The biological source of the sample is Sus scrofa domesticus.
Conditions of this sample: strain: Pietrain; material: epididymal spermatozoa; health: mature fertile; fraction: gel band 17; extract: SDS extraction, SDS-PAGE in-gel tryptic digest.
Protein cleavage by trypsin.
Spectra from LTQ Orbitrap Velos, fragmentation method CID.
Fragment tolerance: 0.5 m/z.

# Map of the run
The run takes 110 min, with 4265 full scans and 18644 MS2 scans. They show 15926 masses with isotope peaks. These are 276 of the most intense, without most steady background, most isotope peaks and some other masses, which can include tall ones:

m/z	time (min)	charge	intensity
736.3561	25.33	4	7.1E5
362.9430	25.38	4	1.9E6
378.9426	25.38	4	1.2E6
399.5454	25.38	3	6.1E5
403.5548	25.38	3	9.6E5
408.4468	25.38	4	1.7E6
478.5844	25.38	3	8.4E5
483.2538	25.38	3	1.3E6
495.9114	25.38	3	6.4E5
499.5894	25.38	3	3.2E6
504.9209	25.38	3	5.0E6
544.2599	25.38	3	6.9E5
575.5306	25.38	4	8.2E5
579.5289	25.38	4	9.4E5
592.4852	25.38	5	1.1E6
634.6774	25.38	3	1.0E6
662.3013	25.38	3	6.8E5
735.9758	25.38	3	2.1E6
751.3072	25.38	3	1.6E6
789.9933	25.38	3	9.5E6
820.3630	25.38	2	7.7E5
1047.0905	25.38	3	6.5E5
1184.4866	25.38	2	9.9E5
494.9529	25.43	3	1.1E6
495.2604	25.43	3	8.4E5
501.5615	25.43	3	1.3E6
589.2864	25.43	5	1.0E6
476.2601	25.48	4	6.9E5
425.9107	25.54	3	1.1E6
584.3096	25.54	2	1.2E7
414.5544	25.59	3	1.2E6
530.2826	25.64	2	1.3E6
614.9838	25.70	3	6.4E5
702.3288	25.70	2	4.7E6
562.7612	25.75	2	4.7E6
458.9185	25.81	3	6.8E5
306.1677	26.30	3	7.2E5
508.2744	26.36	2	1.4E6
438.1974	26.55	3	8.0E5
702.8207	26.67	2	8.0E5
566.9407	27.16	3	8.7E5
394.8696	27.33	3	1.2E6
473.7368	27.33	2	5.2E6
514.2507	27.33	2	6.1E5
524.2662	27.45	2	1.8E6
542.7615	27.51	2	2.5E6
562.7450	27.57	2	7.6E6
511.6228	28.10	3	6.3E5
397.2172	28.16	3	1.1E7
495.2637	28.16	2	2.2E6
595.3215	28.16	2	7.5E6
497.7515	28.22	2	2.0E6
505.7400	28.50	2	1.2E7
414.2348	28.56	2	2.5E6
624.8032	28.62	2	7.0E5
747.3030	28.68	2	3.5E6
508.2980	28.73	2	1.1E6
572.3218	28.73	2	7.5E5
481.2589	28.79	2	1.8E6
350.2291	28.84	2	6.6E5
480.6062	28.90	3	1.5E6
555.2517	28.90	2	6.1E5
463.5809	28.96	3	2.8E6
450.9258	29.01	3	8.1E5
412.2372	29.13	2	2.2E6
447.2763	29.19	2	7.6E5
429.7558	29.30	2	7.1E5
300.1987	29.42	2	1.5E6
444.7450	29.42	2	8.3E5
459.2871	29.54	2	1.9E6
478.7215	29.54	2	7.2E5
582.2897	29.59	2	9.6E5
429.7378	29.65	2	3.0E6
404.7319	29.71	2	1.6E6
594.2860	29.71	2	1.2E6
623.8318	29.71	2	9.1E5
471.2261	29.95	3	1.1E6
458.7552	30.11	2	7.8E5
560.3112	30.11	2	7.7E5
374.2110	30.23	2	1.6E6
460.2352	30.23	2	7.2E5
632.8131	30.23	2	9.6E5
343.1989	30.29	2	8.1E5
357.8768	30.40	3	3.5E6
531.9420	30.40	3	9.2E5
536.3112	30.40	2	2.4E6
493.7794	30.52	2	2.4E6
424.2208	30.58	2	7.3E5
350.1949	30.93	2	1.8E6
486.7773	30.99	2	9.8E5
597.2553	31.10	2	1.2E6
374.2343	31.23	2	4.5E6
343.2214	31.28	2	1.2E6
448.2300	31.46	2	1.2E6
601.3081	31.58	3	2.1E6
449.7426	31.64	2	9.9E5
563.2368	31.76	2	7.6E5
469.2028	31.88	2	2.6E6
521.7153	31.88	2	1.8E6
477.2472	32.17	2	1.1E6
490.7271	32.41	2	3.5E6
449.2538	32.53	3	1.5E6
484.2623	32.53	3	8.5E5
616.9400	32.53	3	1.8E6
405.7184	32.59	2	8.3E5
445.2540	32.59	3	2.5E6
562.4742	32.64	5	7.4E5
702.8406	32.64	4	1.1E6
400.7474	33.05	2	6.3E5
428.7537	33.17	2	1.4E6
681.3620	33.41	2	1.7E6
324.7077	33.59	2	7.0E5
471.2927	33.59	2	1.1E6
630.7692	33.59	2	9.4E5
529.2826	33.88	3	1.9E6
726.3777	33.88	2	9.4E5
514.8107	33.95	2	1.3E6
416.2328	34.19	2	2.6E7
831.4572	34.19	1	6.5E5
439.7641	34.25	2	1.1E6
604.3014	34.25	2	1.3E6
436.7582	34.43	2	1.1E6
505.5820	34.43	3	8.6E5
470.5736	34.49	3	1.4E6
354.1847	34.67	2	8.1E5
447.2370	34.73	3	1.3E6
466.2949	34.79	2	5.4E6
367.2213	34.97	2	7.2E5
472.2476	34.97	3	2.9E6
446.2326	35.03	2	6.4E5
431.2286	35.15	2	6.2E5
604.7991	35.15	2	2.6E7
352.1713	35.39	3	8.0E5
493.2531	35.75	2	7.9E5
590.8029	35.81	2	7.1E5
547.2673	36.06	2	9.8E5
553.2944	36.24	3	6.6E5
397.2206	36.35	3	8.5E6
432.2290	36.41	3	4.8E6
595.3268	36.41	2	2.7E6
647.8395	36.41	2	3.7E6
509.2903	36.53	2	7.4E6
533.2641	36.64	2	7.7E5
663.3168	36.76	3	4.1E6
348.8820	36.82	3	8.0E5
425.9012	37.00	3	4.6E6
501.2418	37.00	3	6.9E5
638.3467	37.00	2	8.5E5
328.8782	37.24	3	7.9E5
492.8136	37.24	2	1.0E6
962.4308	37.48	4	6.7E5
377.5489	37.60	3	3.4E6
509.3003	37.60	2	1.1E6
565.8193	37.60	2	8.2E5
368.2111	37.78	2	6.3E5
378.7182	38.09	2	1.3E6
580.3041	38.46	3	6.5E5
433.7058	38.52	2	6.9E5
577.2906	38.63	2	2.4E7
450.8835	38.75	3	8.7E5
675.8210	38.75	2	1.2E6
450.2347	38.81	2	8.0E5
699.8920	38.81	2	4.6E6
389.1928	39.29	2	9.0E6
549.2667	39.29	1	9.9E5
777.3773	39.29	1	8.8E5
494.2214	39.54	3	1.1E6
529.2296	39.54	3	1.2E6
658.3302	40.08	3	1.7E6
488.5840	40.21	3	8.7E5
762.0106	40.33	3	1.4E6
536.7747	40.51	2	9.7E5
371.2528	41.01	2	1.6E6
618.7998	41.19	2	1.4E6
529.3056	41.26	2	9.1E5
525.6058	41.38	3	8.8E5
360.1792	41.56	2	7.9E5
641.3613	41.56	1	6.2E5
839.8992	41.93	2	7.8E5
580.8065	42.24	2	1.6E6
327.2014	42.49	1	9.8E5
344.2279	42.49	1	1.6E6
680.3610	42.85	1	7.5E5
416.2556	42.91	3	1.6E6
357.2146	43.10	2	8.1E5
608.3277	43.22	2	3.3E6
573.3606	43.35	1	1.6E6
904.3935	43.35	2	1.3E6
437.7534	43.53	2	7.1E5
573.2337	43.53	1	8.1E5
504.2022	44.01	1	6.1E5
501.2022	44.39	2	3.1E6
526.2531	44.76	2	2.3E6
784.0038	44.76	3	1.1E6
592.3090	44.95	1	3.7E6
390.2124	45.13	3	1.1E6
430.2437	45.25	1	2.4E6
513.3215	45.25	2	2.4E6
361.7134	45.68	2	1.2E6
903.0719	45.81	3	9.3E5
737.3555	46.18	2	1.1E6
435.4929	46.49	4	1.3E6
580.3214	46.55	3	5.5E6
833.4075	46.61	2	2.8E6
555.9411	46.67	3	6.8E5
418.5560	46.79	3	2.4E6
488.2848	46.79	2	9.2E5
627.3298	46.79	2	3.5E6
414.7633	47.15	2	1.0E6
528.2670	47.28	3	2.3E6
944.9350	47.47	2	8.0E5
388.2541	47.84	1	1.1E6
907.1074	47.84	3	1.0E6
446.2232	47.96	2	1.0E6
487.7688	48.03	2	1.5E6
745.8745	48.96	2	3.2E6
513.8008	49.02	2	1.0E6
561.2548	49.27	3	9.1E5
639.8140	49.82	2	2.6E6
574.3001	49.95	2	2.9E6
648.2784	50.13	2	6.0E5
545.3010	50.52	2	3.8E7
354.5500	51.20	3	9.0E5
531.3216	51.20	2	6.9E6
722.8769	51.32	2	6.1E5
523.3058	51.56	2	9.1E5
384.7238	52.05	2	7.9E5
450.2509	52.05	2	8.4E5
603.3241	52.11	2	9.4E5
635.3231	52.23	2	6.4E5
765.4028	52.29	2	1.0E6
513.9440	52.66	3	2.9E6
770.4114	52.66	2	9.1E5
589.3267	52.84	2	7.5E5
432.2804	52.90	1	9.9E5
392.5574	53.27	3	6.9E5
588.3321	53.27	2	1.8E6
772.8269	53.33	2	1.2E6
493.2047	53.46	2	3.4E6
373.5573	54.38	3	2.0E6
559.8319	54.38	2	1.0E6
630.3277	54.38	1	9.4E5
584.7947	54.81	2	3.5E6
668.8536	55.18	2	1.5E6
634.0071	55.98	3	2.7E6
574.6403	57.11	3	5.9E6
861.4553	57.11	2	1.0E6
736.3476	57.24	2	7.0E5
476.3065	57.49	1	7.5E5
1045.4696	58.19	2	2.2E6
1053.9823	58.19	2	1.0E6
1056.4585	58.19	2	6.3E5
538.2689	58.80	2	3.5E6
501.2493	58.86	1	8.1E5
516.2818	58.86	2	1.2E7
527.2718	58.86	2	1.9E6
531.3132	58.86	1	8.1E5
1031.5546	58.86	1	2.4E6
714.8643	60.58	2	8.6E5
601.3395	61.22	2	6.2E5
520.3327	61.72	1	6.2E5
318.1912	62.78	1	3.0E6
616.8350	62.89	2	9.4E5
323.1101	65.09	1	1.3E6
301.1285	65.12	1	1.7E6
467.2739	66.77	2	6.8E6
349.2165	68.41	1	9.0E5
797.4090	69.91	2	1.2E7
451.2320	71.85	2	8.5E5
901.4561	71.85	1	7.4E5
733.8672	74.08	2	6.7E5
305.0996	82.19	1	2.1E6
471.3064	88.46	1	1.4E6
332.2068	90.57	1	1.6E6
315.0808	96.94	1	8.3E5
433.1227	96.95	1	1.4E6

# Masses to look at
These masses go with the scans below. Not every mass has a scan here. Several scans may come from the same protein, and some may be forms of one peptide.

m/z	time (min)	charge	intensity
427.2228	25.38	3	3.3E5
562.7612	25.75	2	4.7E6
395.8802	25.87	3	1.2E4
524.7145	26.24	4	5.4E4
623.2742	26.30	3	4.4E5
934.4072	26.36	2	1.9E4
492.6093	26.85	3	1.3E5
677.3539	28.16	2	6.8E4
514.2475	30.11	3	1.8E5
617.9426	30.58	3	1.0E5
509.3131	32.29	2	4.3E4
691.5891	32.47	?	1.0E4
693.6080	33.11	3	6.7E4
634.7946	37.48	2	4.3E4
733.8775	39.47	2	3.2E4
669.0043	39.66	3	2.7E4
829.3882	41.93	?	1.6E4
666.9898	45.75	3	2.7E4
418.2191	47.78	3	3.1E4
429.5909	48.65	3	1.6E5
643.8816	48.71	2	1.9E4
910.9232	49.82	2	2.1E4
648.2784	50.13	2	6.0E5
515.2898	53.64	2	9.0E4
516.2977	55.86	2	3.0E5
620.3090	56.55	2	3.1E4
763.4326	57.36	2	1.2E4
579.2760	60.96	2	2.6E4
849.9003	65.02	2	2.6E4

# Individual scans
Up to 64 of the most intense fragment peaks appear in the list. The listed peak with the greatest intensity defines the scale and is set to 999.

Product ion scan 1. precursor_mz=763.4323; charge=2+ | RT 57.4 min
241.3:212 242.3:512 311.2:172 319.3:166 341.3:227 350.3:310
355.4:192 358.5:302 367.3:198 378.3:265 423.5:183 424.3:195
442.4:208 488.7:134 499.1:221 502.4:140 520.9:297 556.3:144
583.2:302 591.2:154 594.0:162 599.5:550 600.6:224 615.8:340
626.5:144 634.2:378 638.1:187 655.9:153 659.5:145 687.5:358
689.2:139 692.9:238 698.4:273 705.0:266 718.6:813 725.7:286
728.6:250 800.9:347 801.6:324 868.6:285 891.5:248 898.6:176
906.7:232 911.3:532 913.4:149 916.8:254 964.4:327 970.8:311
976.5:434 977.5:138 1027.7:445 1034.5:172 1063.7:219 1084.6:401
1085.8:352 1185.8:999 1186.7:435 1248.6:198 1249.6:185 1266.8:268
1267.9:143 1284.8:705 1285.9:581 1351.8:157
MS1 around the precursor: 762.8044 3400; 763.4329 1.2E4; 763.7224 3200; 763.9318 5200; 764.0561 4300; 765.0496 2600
Peak assignments: y4 = 502.4, y5 = 599.5, y9 = 970.8, y10 = 1027.7, y11 = 1084.6, y12 = 1185.8, y13 = 1284.8, b2 = 242.3, b3 = 341.3, b4 = 442.4, b6 = 556.3, b13 = 1266.8, b4-H2O = 424.3, y5 isotope = 600.6, y12 isotope = 1186.7, b13 isotope = 1267.9, y13 isotope = 1285.9
First choice: LQVTGGGINSPLEIK 99%
Source protein: UPAR/Ly6 domain-containing protein (A0A8D0NUS3)

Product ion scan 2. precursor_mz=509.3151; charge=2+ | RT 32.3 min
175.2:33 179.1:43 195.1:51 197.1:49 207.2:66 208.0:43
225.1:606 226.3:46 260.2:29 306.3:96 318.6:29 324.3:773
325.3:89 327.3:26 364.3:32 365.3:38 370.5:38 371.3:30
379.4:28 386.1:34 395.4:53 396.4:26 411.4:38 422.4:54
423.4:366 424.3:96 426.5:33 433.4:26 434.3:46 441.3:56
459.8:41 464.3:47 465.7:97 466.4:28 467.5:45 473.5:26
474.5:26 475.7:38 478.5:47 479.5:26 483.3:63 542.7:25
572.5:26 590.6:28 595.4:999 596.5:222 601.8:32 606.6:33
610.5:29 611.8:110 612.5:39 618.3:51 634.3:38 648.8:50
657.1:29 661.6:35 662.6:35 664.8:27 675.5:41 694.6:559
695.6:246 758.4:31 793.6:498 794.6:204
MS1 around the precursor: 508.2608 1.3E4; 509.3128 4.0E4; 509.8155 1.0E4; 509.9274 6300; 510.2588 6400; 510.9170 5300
Peak assignments: y1 = 175.2, y5 = 595.4, y6 = 694.6, y7 = 793.6, b2 = 225.1, b3 = 324.3, b4 = 423.4, b2-H2O = 207.2, b3-H2O = 306.3, a2 = 197.1, a4 = 395.4, b4 isotope = 424.3, y5 isotope = 596.5, y6 isotope = 695.6, y7 isotope = 794.6
First choice: SHVVPPILR 99%
Source protein: Ribosomal protein L23 (SPMAP1, A0A8D1TVF5)

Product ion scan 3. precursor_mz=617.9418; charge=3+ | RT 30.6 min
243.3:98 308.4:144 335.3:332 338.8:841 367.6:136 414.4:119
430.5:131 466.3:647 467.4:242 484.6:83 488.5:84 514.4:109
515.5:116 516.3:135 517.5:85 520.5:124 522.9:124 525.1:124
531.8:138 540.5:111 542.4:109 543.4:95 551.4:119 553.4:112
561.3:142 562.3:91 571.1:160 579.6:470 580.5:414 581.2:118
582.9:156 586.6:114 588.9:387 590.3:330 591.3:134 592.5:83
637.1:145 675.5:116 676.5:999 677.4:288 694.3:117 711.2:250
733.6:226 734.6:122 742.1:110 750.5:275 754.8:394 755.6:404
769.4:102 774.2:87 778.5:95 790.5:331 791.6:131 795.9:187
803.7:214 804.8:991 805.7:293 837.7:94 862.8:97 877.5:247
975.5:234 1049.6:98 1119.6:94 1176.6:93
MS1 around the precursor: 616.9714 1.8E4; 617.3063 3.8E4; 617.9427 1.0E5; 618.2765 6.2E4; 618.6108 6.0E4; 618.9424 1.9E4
Peak assignments: y2 = 335.3, y3 = 466.3, y4 = 579.6, y5 = 676.5, y6 = 733.6, y7 = 790.5, y8 = 877.5, y10 = 1049.6, b4 = 414.4, b5 = 515.5, b6 = 675.5, b7 = 803.7, b9 = 975.5, b9^2 = 488.5, b10^2 = 531.8, b11 = 1119.6, b12 = 1176.6, b12^2 = 588.9, b14^2 = 694.3, b10-H2O^2 = 522.9, b11-H2O^2 = 551.4, b15-H2O^2 = 750.5, y3 isotope = 467.4, y5 isotope = 677.4, y6 isotope = 734.6, y7 isotope = 791.6
First choice: GKIDTC[Carbamidomethyl]QGDSGGPLMC[Carbamidomethyl]R 99%
Source protein: Acrosin (ACR, P08001)

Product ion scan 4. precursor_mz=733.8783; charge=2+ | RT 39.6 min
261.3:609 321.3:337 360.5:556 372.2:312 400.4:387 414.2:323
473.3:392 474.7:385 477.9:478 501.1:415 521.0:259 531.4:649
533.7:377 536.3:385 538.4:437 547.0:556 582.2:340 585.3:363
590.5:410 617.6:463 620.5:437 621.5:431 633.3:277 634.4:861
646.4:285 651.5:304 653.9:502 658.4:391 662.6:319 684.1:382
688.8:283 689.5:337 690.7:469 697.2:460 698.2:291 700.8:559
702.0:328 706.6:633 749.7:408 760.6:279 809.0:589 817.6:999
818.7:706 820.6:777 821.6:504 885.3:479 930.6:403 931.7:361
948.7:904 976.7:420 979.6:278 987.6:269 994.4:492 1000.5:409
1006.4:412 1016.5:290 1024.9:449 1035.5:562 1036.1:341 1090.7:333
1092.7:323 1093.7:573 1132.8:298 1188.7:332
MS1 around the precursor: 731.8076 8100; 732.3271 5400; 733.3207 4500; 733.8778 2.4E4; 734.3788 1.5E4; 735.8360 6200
Peak assignments: y3 = 261.3, y4 = 360.5, y5 = 473.3, y6 = 620.5, y7 = 749.7, y8 = 820.6, y9 = 948.7, y11 = 1092.7, y11^2 = 547.0, y12^2 = 590.5, b5-H2O = 414.2, b12-H2O = 1188.7, y8 isotope = 821.6
First choice: [Acetyl]-ASSSGSKAEFIVGGK 98%
Source protein: Casein kinase I isoform alpha (CSNK1A1, A0A8D0K789)

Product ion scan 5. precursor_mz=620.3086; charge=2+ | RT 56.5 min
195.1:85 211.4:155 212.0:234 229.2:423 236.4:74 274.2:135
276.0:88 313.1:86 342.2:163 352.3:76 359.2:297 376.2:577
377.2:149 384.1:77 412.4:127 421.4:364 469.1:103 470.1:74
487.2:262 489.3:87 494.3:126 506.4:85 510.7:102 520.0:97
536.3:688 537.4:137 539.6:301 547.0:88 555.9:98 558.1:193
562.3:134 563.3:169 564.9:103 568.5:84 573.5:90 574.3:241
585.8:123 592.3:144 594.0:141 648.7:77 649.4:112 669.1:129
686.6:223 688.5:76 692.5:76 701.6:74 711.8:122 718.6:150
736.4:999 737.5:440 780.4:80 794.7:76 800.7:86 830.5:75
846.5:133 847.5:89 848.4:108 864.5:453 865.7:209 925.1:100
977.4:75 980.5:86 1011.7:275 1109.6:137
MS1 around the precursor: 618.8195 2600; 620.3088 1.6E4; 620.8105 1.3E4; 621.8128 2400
Peak assignments: y2 = 274.2, y3 = 421.4, y4 = 536.3, y5 = 649.4, y6 = 736.4, y7 = 864.5, y8 = 1011.7, y8^2 = 506.4, b2 = 229.2, b3 = 376.2, y7-H2O = 846.5, b2-NH3 = 212.0, b3-NH3 = 359.2, b4-NH3 = 487.2, b5-NH3 = 574.3, y9^2 or a5 = 563.3, b3 isotope = 377.2, y4 isotope = 537.4, y6 isotope = 737.5, y7-H2O isotope = 847.5, y7 isotope = 865.7
First choice: NNFQSLDFVR 99%
Source protein: Tetratricopeptide repeat protein 29 (TTC29, A0A4X1SH05)

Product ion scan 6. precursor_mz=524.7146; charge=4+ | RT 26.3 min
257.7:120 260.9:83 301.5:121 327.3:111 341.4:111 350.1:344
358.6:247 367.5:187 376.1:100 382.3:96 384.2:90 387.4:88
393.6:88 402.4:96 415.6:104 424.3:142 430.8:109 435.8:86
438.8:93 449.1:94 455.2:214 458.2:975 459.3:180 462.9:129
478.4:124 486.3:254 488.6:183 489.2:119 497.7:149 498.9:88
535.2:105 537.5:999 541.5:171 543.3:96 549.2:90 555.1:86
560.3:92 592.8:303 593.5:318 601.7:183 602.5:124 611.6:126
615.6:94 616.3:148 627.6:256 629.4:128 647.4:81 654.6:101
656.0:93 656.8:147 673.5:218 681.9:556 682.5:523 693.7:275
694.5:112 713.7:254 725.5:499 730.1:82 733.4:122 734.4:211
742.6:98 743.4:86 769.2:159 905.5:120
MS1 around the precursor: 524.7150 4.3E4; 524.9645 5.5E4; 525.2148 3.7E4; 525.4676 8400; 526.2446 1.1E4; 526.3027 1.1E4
Peak assignments: y3 = 458.2, y5 = 733.4, y8^2 = 537.5, y9^2 = 601.7, y10^2 = 681.9, y11^2 = 725.5, b4 = 560.3, b5 = 647.4, b11^2 = 682.5, y3 isotope = 459.3
First choice: QRDC[Carbamidomethyl]SSC[Carbamidomethyl]EPKDC[Carbamidomethyl]DWRP 99%
Source protein: Thrombospondin type 1 domain containing 8 (A0A8D0T1I1)

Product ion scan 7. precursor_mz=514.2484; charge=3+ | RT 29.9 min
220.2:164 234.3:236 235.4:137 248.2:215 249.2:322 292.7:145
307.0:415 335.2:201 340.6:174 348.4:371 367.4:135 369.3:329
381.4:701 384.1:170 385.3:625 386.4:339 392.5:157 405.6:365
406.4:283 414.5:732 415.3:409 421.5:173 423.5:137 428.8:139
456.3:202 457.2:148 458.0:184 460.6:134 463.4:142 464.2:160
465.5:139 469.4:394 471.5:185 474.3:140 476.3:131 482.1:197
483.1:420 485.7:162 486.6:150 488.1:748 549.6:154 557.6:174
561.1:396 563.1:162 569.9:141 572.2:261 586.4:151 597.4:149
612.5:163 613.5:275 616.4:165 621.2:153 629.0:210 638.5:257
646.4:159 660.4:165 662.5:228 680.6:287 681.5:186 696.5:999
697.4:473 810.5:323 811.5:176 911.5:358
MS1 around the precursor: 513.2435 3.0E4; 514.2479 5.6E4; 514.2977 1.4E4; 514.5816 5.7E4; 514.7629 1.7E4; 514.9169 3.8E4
Peak assignments: y2 = 234.3, y3 = 381.4, y5 = 696.5, y6 = 810.5, y6^2 = 405.6, y7 = 911.5, y7^2 = 456.3, y9^2 = 569.9, y10^2 = 638.5, b7^2 = 423.5, b2-H2O = 248.2, b2-NH3 = 249.2, b3-H2O = 385.3, b7-H2O^2 = 414.5, y5 isotope = 697.4, y6 isotope = 811.5
First choice: QHHLNTNWEFSK 98%
Source protein: Epididymal protein 3B (E3, Q8MI70)

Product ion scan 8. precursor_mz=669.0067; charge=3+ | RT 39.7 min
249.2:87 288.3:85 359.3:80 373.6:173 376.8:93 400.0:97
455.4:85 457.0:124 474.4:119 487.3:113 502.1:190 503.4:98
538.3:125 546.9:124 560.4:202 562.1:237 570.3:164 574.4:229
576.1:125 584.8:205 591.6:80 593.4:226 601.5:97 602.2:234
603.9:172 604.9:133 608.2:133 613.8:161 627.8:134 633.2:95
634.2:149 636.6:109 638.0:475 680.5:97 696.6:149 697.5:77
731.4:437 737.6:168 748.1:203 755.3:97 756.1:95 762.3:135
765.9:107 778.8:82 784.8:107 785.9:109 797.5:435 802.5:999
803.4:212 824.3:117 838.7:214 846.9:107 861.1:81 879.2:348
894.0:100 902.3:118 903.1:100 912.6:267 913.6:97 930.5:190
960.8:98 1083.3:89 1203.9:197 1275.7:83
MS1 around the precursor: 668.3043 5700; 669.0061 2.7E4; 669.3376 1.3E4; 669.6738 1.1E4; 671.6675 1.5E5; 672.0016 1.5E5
Peak assignments: y2 = 288.3, y3 = 359.3, y4 = 474.4, y6 = 731.4, y7 = 802.5, y8 = 930.5, y14^2 = 846.9, b5 = 570.3, b7 = 797.5, b8 = 912.6, b11^2 = 638.0, b14^2 = 824.3, b8^2 or y8-H2O^2 = 457.0, b9^2 or y9-H2O^2 = 538.3, y5 or b10^2 = 602.2, y7 isotope = 803.4, b8 isotope = 913.6
First choice: ALQEKVQDYQAEQDALR 99%
Source protein: Cilia- and flagella-associated protein 45 (CFAP45, A0A480NP79)

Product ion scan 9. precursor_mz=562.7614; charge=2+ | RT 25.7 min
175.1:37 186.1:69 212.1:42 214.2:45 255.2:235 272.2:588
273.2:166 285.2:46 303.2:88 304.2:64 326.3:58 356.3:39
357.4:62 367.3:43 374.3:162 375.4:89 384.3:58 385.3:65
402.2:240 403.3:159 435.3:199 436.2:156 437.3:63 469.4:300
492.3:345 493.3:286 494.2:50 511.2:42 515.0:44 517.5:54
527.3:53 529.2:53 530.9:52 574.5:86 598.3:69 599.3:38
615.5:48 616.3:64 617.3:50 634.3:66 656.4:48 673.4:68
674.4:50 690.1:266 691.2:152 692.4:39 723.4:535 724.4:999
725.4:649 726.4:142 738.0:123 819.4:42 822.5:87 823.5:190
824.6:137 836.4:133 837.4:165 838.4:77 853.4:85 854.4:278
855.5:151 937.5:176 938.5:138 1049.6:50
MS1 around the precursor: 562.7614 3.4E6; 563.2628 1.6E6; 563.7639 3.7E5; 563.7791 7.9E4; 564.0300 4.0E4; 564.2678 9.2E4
Peak assignments: y1 = 175.1, y2 = 272.2, y3 = 435.3, y4 = 492.3, y6 = 723.4, y7 = 822.5, b3 = 303.2, b4 = 402.2, b8 = 853.4, y2-NH3 = 255.2, b3-H2O = 285.2, b4-H2O = 384.3, b4-NH3 = 385.3, b6-NH3 = 616.3, b7-NH3 = 673.4, b8-NH3 = 836.4, a4 = 374.3
First choice: STNVC[Carbamidomethyl]AGYPR 99%
Source protein: Acrosin (ACR, P08001)

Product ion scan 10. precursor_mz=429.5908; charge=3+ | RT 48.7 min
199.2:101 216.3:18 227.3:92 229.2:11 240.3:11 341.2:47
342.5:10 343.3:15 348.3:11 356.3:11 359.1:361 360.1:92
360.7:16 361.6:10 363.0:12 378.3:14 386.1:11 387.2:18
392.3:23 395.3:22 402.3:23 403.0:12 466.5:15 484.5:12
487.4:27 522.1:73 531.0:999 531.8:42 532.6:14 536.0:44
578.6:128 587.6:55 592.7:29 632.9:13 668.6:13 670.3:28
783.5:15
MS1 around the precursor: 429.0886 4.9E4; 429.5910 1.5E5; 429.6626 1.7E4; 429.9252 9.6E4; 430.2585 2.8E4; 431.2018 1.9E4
Peak assignments: y6^2 = 402.3, y8^2 = 487.4, y9^2 = 531.0, y10^2 = 587.6, b2 = 227.3, y10-H2O^2 = 578.6, a2 = 199.2
First choice: ILSGIFPERVR 90%
Source protein: Speriolin (A0A8D0NCJ6)

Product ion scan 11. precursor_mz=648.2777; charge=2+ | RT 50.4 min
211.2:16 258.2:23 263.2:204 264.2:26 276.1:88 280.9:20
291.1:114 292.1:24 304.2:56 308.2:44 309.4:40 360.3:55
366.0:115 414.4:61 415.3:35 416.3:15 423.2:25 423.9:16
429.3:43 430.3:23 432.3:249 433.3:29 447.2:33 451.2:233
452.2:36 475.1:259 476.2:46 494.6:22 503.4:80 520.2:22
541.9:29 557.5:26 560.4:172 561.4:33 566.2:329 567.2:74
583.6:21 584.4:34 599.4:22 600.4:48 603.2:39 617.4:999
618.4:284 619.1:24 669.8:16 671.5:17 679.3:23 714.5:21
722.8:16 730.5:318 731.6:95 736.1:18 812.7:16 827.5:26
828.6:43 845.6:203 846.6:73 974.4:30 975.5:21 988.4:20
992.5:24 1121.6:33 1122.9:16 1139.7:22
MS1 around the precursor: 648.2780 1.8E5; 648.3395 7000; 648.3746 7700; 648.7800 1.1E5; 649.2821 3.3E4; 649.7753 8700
Peak assignments: y2 = 304.2, y3 = 432.3, y4 = 560.4, y5 = 617.4, y6 = 730.5, y6^2 = 366.0, y7 = 845.6, y8^2 = 503.4, b2 = 291.1, b3 = 451.2, b4 = 566.2, b5 = 679.3, b8 = 992.5, b9 = 1121.6, y5-H2O = 599.4, y5-NH3 = 600.4, y7-H2O = 827.5, a2 = 263.2, a3 = 423.2, b3 isotope = 452.2, y4 isotope = 561.4, b4 isotope = 567.2, y5 isotope = 618.4, y6 isotope = 731.6, y7 isotope = 846.6
First choice: C[Pyro-carbamidomethyl]FC[Carbamidomethyl]DLGKQER 75% or other 25%
Source protein: Thrombospondin type 1 domain containing 8 (A0A8D0T1I1), if the peptide is right

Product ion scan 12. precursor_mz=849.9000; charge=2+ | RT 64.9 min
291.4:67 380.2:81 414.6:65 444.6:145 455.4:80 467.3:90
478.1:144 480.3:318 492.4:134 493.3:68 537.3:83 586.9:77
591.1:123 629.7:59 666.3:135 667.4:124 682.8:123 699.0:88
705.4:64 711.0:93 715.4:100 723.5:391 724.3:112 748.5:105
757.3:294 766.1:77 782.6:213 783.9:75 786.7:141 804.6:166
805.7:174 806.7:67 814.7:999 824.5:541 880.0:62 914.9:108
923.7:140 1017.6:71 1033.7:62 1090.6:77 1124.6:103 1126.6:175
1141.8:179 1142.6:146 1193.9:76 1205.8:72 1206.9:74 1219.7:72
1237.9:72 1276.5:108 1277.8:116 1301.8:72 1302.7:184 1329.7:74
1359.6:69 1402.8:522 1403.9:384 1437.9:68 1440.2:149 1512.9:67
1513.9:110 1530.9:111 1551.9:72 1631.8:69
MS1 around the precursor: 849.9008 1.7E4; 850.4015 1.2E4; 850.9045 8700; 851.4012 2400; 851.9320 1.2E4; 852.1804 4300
Peak assignments: y4 = 480.3, y5 = 666.3, y6 = 723.5, y7 = 824.5, y8 = 923.7, y9 = 1141.8, y10 = 1301.8, y11 = 1402.8, y12 = 1530.9, y12^2 = 766.1, y13^2 = 814.7, b9 = 1033.7, b10 = 1219.7, b11 = 1276.5, y6-H2O = 705.4, y9-NH3 = 1124.6, y12-H2O = 1512.9, b4-H2O = 380.2, a6 = 748.5, y6 isotope = 724.3, y9 isotope = 1142.6, y11 isotope = 1403.9
First choice: APQTC[Carbamidomethyl]W[Dioxidation]VTGWGYLK 90%
Source protein: Acrosin (ACR, P08001)

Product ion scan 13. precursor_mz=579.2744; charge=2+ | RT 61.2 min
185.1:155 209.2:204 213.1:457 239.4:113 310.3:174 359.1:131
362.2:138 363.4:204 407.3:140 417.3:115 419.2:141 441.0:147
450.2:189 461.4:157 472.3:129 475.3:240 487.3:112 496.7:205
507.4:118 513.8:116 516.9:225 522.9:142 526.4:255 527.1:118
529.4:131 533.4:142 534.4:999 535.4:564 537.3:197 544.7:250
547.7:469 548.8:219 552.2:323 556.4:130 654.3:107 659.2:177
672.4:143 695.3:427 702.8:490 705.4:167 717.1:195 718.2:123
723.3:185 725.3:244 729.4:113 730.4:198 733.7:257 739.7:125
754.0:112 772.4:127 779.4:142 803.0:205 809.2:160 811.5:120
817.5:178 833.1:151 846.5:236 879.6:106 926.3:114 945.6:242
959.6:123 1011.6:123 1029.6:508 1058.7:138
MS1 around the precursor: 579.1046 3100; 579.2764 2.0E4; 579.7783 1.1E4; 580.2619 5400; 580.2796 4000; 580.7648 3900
Peak assignments: nothing assigned
First choice: not identified

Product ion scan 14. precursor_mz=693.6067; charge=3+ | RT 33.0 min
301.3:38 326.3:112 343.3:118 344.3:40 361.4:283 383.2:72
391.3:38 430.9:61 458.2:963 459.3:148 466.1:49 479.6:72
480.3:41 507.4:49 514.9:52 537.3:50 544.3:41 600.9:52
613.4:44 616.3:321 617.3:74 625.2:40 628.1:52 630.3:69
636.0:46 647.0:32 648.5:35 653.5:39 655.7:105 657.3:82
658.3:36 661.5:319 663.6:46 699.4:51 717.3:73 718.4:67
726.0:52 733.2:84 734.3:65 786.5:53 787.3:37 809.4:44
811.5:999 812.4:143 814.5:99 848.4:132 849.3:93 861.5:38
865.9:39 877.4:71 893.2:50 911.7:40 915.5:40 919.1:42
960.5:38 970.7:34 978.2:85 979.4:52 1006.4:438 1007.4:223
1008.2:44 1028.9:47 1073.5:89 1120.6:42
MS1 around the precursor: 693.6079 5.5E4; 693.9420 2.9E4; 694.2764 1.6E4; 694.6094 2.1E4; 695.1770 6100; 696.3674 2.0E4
Relative to scan 6, the neutral mass is about 17.03 Da lighter. Recurring here: scan 6's y3, y5 and y8^2. Moved by the same mass: scan 6's b5 to 630.3.
Peak assignments: y3 = 458.2, y5 = 733.2, y6 = 848.4, y8 = 1073.5, y8^2 = 537.3, b3 = 383.2, b5 = 630.3, b6 = 717.3, b7 = 877.4, b8 = 1006.4, b10^2 = 616.3, b13^2 = 811.5, b15^3 = 655.7, b6-H2O = 699.4, y3 isotope = 459.3, y6 isotope = 849.3, b8 isotope = 1007.4
First choice: [Gln->pyro-Glu]-QRDC[Carbamidomethyl]SSC[Carbamidomethyl]EPKDC[Carbamidomethyl]DWRP 99%
Source protein: Thrombospondin type 1 domain containing 8 (A0A8D0T1I1)

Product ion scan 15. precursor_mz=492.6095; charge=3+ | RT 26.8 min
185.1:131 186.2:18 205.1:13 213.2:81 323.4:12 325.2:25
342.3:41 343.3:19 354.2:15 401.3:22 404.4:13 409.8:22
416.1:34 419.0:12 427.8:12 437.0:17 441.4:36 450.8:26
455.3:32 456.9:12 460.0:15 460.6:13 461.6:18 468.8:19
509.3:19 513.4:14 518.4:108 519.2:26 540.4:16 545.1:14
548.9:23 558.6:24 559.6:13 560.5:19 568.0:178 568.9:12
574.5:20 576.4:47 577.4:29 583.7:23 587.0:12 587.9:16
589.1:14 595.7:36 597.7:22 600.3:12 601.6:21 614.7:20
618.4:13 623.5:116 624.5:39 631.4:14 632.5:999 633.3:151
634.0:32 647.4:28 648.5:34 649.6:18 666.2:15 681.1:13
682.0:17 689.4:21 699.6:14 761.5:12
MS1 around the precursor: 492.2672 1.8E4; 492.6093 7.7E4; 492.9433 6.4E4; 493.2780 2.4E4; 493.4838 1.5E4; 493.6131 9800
Peak assignments: y9^2 = 518.4, y10^2 = 568.0, y11^2 = 632.5, b2 = 213.2, b3 = 342.3, b4 = 441.4, b11^2 = 601.6, y6-H2O = 689.4, y11-H2O^2 = 623.5, a2 = 185.1
First choice: LVEVVKTPM[Oxidation]TSQK 99%
Source protein: Hydroxyacyl-coenzyme A dehydrogenase, mitochondrial (HADH, P00348)

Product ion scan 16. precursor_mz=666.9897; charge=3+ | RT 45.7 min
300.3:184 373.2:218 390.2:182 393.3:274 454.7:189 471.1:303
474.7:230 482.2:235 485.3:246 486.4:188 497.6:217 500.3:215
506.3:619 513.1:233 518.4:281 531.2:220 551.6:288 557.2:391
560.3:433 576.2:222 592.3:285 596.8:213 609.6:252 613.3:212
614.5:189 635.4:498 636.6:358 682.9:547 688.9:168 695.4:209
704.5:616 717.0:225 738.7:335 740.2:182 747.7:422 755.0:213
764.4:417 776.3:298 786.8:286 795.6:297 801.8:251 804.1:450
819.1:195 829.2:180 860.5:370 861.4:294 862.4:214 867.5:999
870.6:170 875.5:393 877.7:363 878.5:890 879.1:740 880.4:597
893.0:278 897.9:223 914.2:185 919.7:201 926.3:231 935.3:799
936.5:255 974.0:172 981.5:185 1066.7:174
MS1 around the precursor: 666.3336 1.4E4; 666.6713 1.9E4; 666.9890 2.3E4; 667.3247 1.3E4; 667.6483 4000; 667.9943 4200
Peak assignments: y3 = 393.3, y4 = 506.3, y5 = 635.4, y6 = 764.4, y7 = 878.5, y9^2 = 560.3, b6 = 695.4, b8 = 880.4, b9^2 = 497.6, b12^2 = 682.9, b13^2 = 747.7, b14^2 = 804.1, b15^2 = 877.7, a3 = 300.3
First choice: DLVHTEGQLQNEEIM[Oxidation]AR 99%
Source protein: Intraflagellar transport protein 25 homolog (A0A480TV24)

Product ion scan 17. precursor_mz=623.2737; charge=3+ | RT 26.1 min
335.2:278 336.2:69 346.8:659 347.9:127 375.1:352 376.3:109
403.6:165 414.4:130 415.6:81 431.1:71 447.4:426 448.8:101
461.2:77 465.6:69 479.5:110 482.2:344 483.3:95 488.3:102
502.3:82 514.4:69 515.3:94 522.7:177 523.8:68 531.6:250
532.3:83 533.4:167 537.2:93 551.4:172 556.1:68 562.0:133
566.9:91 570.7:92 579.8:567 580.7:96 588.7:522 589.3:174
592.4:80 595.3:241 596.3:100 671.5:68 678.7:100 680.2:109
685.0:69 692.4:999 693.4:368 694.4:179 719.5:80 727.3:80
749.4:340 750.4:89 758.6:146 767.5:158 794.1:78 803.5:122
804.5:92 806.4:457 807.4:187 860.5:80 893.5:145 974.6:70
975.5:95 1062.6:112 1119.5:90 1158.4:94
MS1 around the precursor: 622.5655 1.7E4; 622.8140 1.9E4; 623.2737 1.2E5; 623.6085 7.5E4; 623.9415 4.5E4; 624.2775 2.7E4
Relative to scan 3, the neutral mass is about 16.00 Da heavier. The peaks in common include that scan's b4, b5, b7, b9, b9^2, b11, b12^2 and y2. Shifted by that mass: scan 3's y3 to 482.2, y4 to 595.3, y5 to 692.4, y6 to 749.4, y7 to 806.4.
Peak assignments: y2 = 335.2, y3 = 482.2, y4 = 595.3, y5 = 692.4, y5^2 = 346.8, y6 = 749.4, y7 = 806.4, y8 = 893.5, y8^2 = 447.4, y10^2 = 533.4, b4 = 414.4, b5 = 515.3, b7 = 803.5, b8 = 860.5, b9 = 975.5, b9^2 = 488.3, b10 = 1062.6, b11 = 1119.5, b12^2 = 588.7, b15^2 = 767.5, b9-H2O^2 = 479.5, b11-H2O^2 = 551.4, b12-H2O^2 = 579.8, b14-H2O^2 = 685.0, b15-H2O^2 = 758.6, y3 isotope = 483.3, y4 isotope = 596.3, y5 isotope = 693.4, y6 isotope = 750.4, y7 isotope = 807.4
First choice: GKIDTC[Carbamidomethyl]QGDSGGPLM[Oxidation]C[Carbamidomethyl]R 99%
Source protein: Acrosin (ACR, P08001)

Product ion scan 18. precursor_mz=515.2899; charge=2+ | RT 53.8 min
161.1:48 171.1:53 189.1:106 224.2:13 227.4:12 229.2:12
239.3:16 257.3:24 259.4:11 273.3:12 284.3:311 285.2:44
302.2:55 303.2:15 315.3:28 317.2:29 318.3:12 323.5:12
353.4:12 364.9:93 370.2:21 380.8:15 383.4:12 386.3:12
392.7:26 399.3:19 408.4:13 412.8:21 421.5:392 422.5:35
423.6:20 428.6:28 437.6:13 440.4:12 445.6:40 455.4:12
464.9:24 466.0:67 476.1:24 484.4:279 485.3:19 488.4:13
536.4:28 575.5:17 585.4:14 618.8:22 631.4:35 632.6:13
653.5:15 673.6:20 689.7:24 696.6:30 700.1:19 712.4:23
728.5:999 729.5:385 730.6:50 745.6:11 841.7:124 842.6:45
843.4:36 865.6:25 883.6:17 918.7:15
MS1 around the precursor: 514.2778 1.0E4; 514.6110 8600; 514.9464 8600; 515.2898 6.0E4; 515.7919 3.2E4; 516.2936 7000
Peak assignments: y3 = 317.2, y4 = 445.6, y5 = 631.4, y6 = 728.5, y6^2 = 364.9, y7 = 841.7, y7^2 = 421.5, y8^2 = 464.9, b2 = 189.1, b3 = 302.2, b2-H2O = 171.1, b3-H2O = 284.3, b6-NH3 = 696.6, b8-H2O = 865.6, a2 = 161.1, y5 isotope = 632.6, y6 isotope = 729.5, y7 isotope = 842.6
First choice: TSLPWQGLK 99%
Source protein: Casein kinase I isoform alpha (CSNK1A1, A0A8D0K789)

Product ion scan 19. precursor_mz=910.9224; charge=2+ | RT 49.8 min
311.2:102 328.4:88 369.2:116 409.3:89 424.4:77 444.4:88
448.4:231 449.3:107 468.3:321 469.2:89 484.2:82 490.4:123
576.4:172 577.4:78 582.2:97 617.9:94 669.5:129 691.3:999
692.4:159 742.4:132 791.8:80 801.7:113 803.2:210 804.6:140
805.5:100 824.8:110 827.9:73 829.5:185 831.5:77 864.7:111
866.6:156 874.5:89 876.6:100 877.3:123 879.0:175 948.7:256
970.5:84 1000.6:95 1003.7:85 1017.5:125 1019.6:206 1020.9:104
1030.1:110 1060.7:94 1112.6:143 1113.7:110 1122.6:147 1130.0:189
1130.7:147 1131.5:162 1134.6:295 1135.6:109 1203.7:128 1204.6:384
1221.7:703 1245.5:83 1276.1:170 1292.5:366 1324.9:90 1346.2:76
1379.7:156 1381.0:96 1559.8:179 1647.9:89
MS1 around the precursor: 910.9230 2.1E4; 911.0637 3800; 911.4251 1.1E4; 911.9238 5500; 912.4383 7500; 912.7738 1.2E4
Peak assignments: y3 = 448.4, y4 = 576.4, y5 = 691.3, y8 = 1019.6, y9 = 1134.6, y10 = 1221.7, y11 = 1292.5, y12 = 1379.7, b11 = 1017.5, b12 = 1130.7, b15 = 1559.8, y10-H2O = 1203.7, y10-NH3 = 1204.6, b4-H2O = 311.2, b5-H2O = 424.4, b8-H2O = 669.5, b11-NH3 = 1000.6, b12-H2O = 1112.6, y6 or y14^2 = 804.6, y4 isotope = 577.4, y5 isotope = 692.4, y9 isotope = 1135.6
First choice: AAADLSASDNTLN[Deamidated]QWSR 85% or AAADLSASDNTLNQ[Deamidated]WSR 10%
The doubt is over which residue is modified.
Source protein: Protein MENT (C4H1orf56, A0A8D0XNL4)

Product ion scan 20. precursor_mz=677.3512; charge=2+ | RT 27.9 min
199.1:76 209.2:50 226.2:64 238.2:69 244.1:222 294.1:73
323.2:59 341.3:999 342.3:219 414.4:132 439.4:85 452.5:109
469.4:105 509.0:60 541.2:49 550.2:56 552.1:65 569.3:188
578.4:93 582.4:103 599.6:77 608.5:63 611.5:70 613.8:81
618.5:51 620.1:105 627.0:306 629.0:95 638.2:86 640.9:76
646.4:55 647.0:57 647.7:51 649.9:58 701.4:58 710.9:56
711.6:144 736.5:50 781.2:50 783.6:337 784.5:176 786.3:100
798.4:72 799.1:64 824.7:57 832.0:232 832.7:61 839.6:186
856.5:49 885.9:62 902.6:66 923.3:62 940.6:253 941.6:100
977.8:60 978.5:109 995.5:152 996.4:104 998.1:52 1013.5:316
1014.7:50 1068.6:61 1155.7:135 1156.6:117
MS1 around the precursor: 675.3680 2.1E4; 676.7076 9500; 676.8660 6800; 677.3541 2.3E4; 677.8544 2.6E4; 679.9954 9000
Peak assignments: y2 = 244.1, y3 = 341.3, y4 = 469.4, y5 = 582.4, y6 = 711.6, y7 = 839.6, y8 = 940.6, y9 = 1068.6, y10 = 1155.7, y10^2 = 578.4, y11^2 = 627.0, b2 = 199.1, b4 = 414.4, b9 = 1013.5, y2-H2O = 226.2, y3-H2O = 323.2, y4-NH3 = 452.5, b9-H2O = 995.5, y8 isotope = 941.6, b9-H2O isotope = 996.4, b9 isotope = 1014.7, y10 isotope = 1156.6
First choice: TPSQTQELQPPK 99%
Source protein: Testis expressed 48 (TEX48, A0A8D0RZV3)

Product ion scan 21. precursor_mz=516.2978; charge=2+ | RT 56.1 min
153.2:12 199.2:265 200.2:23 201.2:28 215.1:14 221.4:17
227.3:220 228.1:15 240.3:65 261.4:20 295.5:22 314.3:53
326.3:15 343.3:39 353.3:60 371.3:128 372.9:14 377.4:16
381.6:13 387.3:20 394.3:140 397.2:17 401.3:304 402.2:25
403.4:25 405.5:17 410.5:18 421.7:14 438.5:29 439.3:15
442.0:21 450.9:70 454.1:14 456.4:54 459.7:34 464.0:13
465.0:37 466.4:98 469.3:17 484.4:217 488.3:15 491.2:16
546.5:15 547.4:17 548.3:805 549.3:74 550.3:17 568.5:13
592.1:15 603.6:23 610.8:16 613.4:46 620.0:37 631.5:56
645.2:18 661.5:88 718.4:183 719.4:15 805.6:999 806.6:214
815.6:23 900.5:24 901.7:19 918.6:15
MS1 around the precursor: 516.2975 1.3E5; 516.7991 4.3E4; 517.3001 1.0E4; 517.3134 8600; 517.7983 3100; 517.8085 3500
Peak assignments: y3 = 401.3, y4 = 548.3, y5 = 661.5, y6 = 718.4, y7 = 805.6, y8^2 = 459.7, b2 = 227.3, b3 = 314.3, b4 = 371.3, b5 = 484.4, b6 = 631.5, y7-H2O^2 = 394.3, y8-H2O = 900.5, b4-H2O = 353.3, b5-H2O = 466.4, b6-H2O = 613.4, a2 = 199.2, a4 = 343.3, a5 = 456.4, a6 = 603.6, y3 isotope = 402.2, y4 isotope = 549.3, y6 isotope = 719.4, y7 isotope = 806.6
First choice: ILSGIFPER 99%
Source protein: Speriolin (A0A8D0NCJ6)

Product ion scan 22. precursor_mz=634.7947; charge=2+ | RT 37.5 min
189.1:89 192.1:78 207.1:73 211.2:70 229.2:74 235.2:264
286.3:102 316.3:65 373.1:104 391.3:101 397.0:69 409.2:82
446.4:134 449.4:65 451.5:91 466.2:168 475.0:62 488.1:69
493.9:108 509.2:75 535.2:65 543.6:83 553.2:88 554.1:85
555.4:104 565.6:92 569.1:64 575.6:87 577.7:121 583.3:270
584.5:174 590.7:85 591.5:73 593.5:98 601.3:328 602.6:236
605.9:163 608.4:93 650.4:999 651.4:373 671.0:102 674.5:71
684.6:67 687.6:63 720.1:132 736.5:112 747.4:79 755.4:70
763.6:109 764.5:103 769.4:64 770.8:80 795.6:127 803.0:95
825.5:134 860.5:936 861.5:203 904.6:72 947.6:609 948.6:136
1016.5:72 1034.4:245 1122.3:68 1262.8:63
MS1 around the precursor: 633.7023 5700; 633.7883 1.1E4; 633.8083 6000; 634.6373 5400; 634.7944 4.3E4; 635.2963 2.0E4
Peak assignments: y3 = 466.2, y4 = 553.2, y5 = 650.4, y6 = 763.6, y7 = 860.5, y8 = 947.6, y9 = 1034.4, b2 = 235.2, b4 = 409.2, b9 = 904.6, y3-NH3 = 449.4, y4-H2O = 535.2, y9-H2O = 1016.5, b4-H2O = 391.3, b5-H2O = 488.1, b6-H2O = 601.3, a2 = 207.1, a6 = 591.5, y5 isotope = 651.4, y7 isotope = 861.5, y8 isotope = 948.6
First choice: M[Oxidation]SSSPLPSTW[Dioxidation]K 90%
Source protein: Protein MENT (C4H1orf56, A0A8D0XNL4)

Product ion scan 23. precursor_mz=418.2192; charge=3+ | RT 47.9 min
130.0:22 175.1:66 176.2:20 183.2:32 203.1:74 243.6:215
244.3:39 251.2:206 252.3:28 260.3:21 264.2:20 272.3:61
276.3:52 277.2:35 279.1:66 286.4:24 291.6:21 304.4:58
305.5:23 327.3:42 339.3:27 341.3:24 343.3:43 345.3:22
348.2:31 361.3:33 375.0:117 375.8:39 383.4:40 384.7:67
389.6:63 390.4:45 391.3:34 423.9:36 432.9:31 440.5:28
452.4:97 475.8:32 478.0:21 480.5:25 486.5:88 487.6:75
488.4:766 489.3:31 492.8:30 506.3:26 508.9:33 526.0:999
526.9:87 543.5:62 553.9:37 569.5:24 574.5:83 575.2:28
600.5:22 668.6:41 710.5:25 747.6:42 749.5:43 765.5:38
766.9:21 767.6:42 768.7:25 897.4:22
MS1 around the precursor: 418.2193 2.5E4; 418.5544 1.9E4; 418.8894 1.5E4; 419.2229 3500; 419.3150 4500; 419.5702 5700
Peak assignments: y2 = 276.3, y4 = 486.5, y4^2 = 243.6, y5 = 543.5, y5^2 = 272.3, y6 = 600.5, y7 = 747.6, y8^2 = 452.4, y9^2 = 526.0, y10^2 = 569.5, b2 = 203.1, b4 = 506.3, b6 = 710.5, b7 = 767.6, b4-H2O = 488.4, b7 isotope = 768.7
First choice: DSFRFGGPLTR 99%
Source protein: Protein MENT (C4H1orf56, A0A8D0XNL4)

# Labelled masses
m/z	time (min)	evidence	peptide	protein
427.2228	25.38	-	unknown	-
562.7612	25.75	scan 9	STNVC[Carbamidomethyl]AGYPR	ACR
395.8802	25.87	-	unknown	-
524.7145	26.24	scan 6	QRDC[Carbamidomethyl]SSC[Carbamidomethyl]EPKDC[Carbamidomethyl]DWRP	Thrombospondin type 1 domain containing 8 (A0A8D0T1I1)
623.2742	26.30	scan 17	GKIDTC[Carbamidomethyl]QGDSGGPLM[Oxidation]C[Carbamidomethyl]R	ACR
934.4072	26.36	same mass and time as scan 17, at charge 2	GKIDTC[Carbamidomethyl]QGDSGGPLM[Oxidation]C[Carbamidomethyl]R	ACR
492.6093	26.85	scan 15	LVEVVKTPM[Oxidation]TSQK	HADH
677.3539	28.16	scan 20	TPSQTQELQPPK	TEX48
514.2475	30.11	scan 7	QHHLNTNWEFSK	Epididymal protein 3B (Q8MI70)
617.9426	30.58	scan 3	GKIDTC[Carbamidomethyl]QGDSGGPLMC[Carbamidomethyl]R	ACR
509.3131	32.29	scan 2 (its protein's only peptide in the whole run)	SHVVPPILR	SPMAP1 (rests on one peptide)
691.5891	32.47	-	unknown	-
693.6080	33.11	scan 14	[Gln->pyro-Glu]-QRDC[Carbamidomethyl]SSC[Carbamidomethyl]EPKDC[Carbamidomethyl]DWRP	Thrombospondin type 1 domain containing 8 (A0A8D0T1I1)
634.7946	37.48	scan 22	M[Oxidation]SSSPLPSTW[Dioxidation]K	C4H1orf56
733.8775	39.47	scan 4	[Acetyl]-ASSSGSKAEFIVGGK	CSNK1A1
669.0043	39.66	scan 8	ALQEKVQDYQAEQDALR	CFAP45
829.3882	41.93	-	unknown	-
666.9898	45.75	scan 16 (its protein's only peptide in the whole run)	DLVHTEGQLQNEEIM[Oxidation]AR	Intraflagellar transport protein 25 homolog (A0A480TV24) (rests on one peptide)
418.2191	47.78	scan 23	DSFRFGGPLTR	C4H1orf56
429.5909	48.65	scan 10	ILSGIFPERVR	Speriolin (A0A8D0NCJ6)
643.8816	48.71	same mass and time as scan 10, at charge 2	ILSGIFPERVR	Speriolin (A0A8D0NCJ6)
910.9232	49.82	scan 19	AAADLSASDNTLN[Deamidated]QWSR (site uncertain)	C4H1orf56
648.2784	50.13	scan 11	C[Pyro-carbamidomethyl]FC[Carbamidomethyl]DLGKQER (uncertain)	Thrombospondin type 1 domain containing 8 (A0A8D0T1I1), if the peptide is right
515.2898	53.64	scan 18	TSLPWQGLK	CSNK1A1
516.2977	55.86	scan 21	ILSGIFPER	Speriolin (A0A8D0NCJ6)
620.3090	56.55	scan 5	NNFQSLDFVR	TTC29
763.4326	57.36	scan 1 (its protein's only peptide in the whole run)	LQVTGGGINSPLEIK	UPAR/Ly6 domain-containing protein (A0A8D0NUS3) (rests on one peptide)
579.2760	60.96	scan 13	unknown	-
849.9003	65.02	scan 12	APQTC[Carbamidomethyl]W[Dioxidation]VTGWGYLK	ACR

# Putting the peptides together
- Scans 3, 9, 12 and 17: 3 peptides of Acrosin (ACR, P08001). These scans cover residues 171-184 and 219-245 of its 415 residues.
- Scans 4 and 18: 2 peptides of Casein kinase I isoform alpha (CSNK1A1, A0A8D0K789). These scans cover residues 2-16 and 245-253 of its 365 residues.
- Scans 10 and 21: 2 peptides of Speriolin (A0A8D0NCJ6). These scans cover residues 439-449 of its 573 residues.
- Scans 19, 22 and 23: 3 peptides of Protein MENT (C4H1orf56, A0A8D0XNL4). These scans cover residues 36-46 and 149-176 of its 349 residues.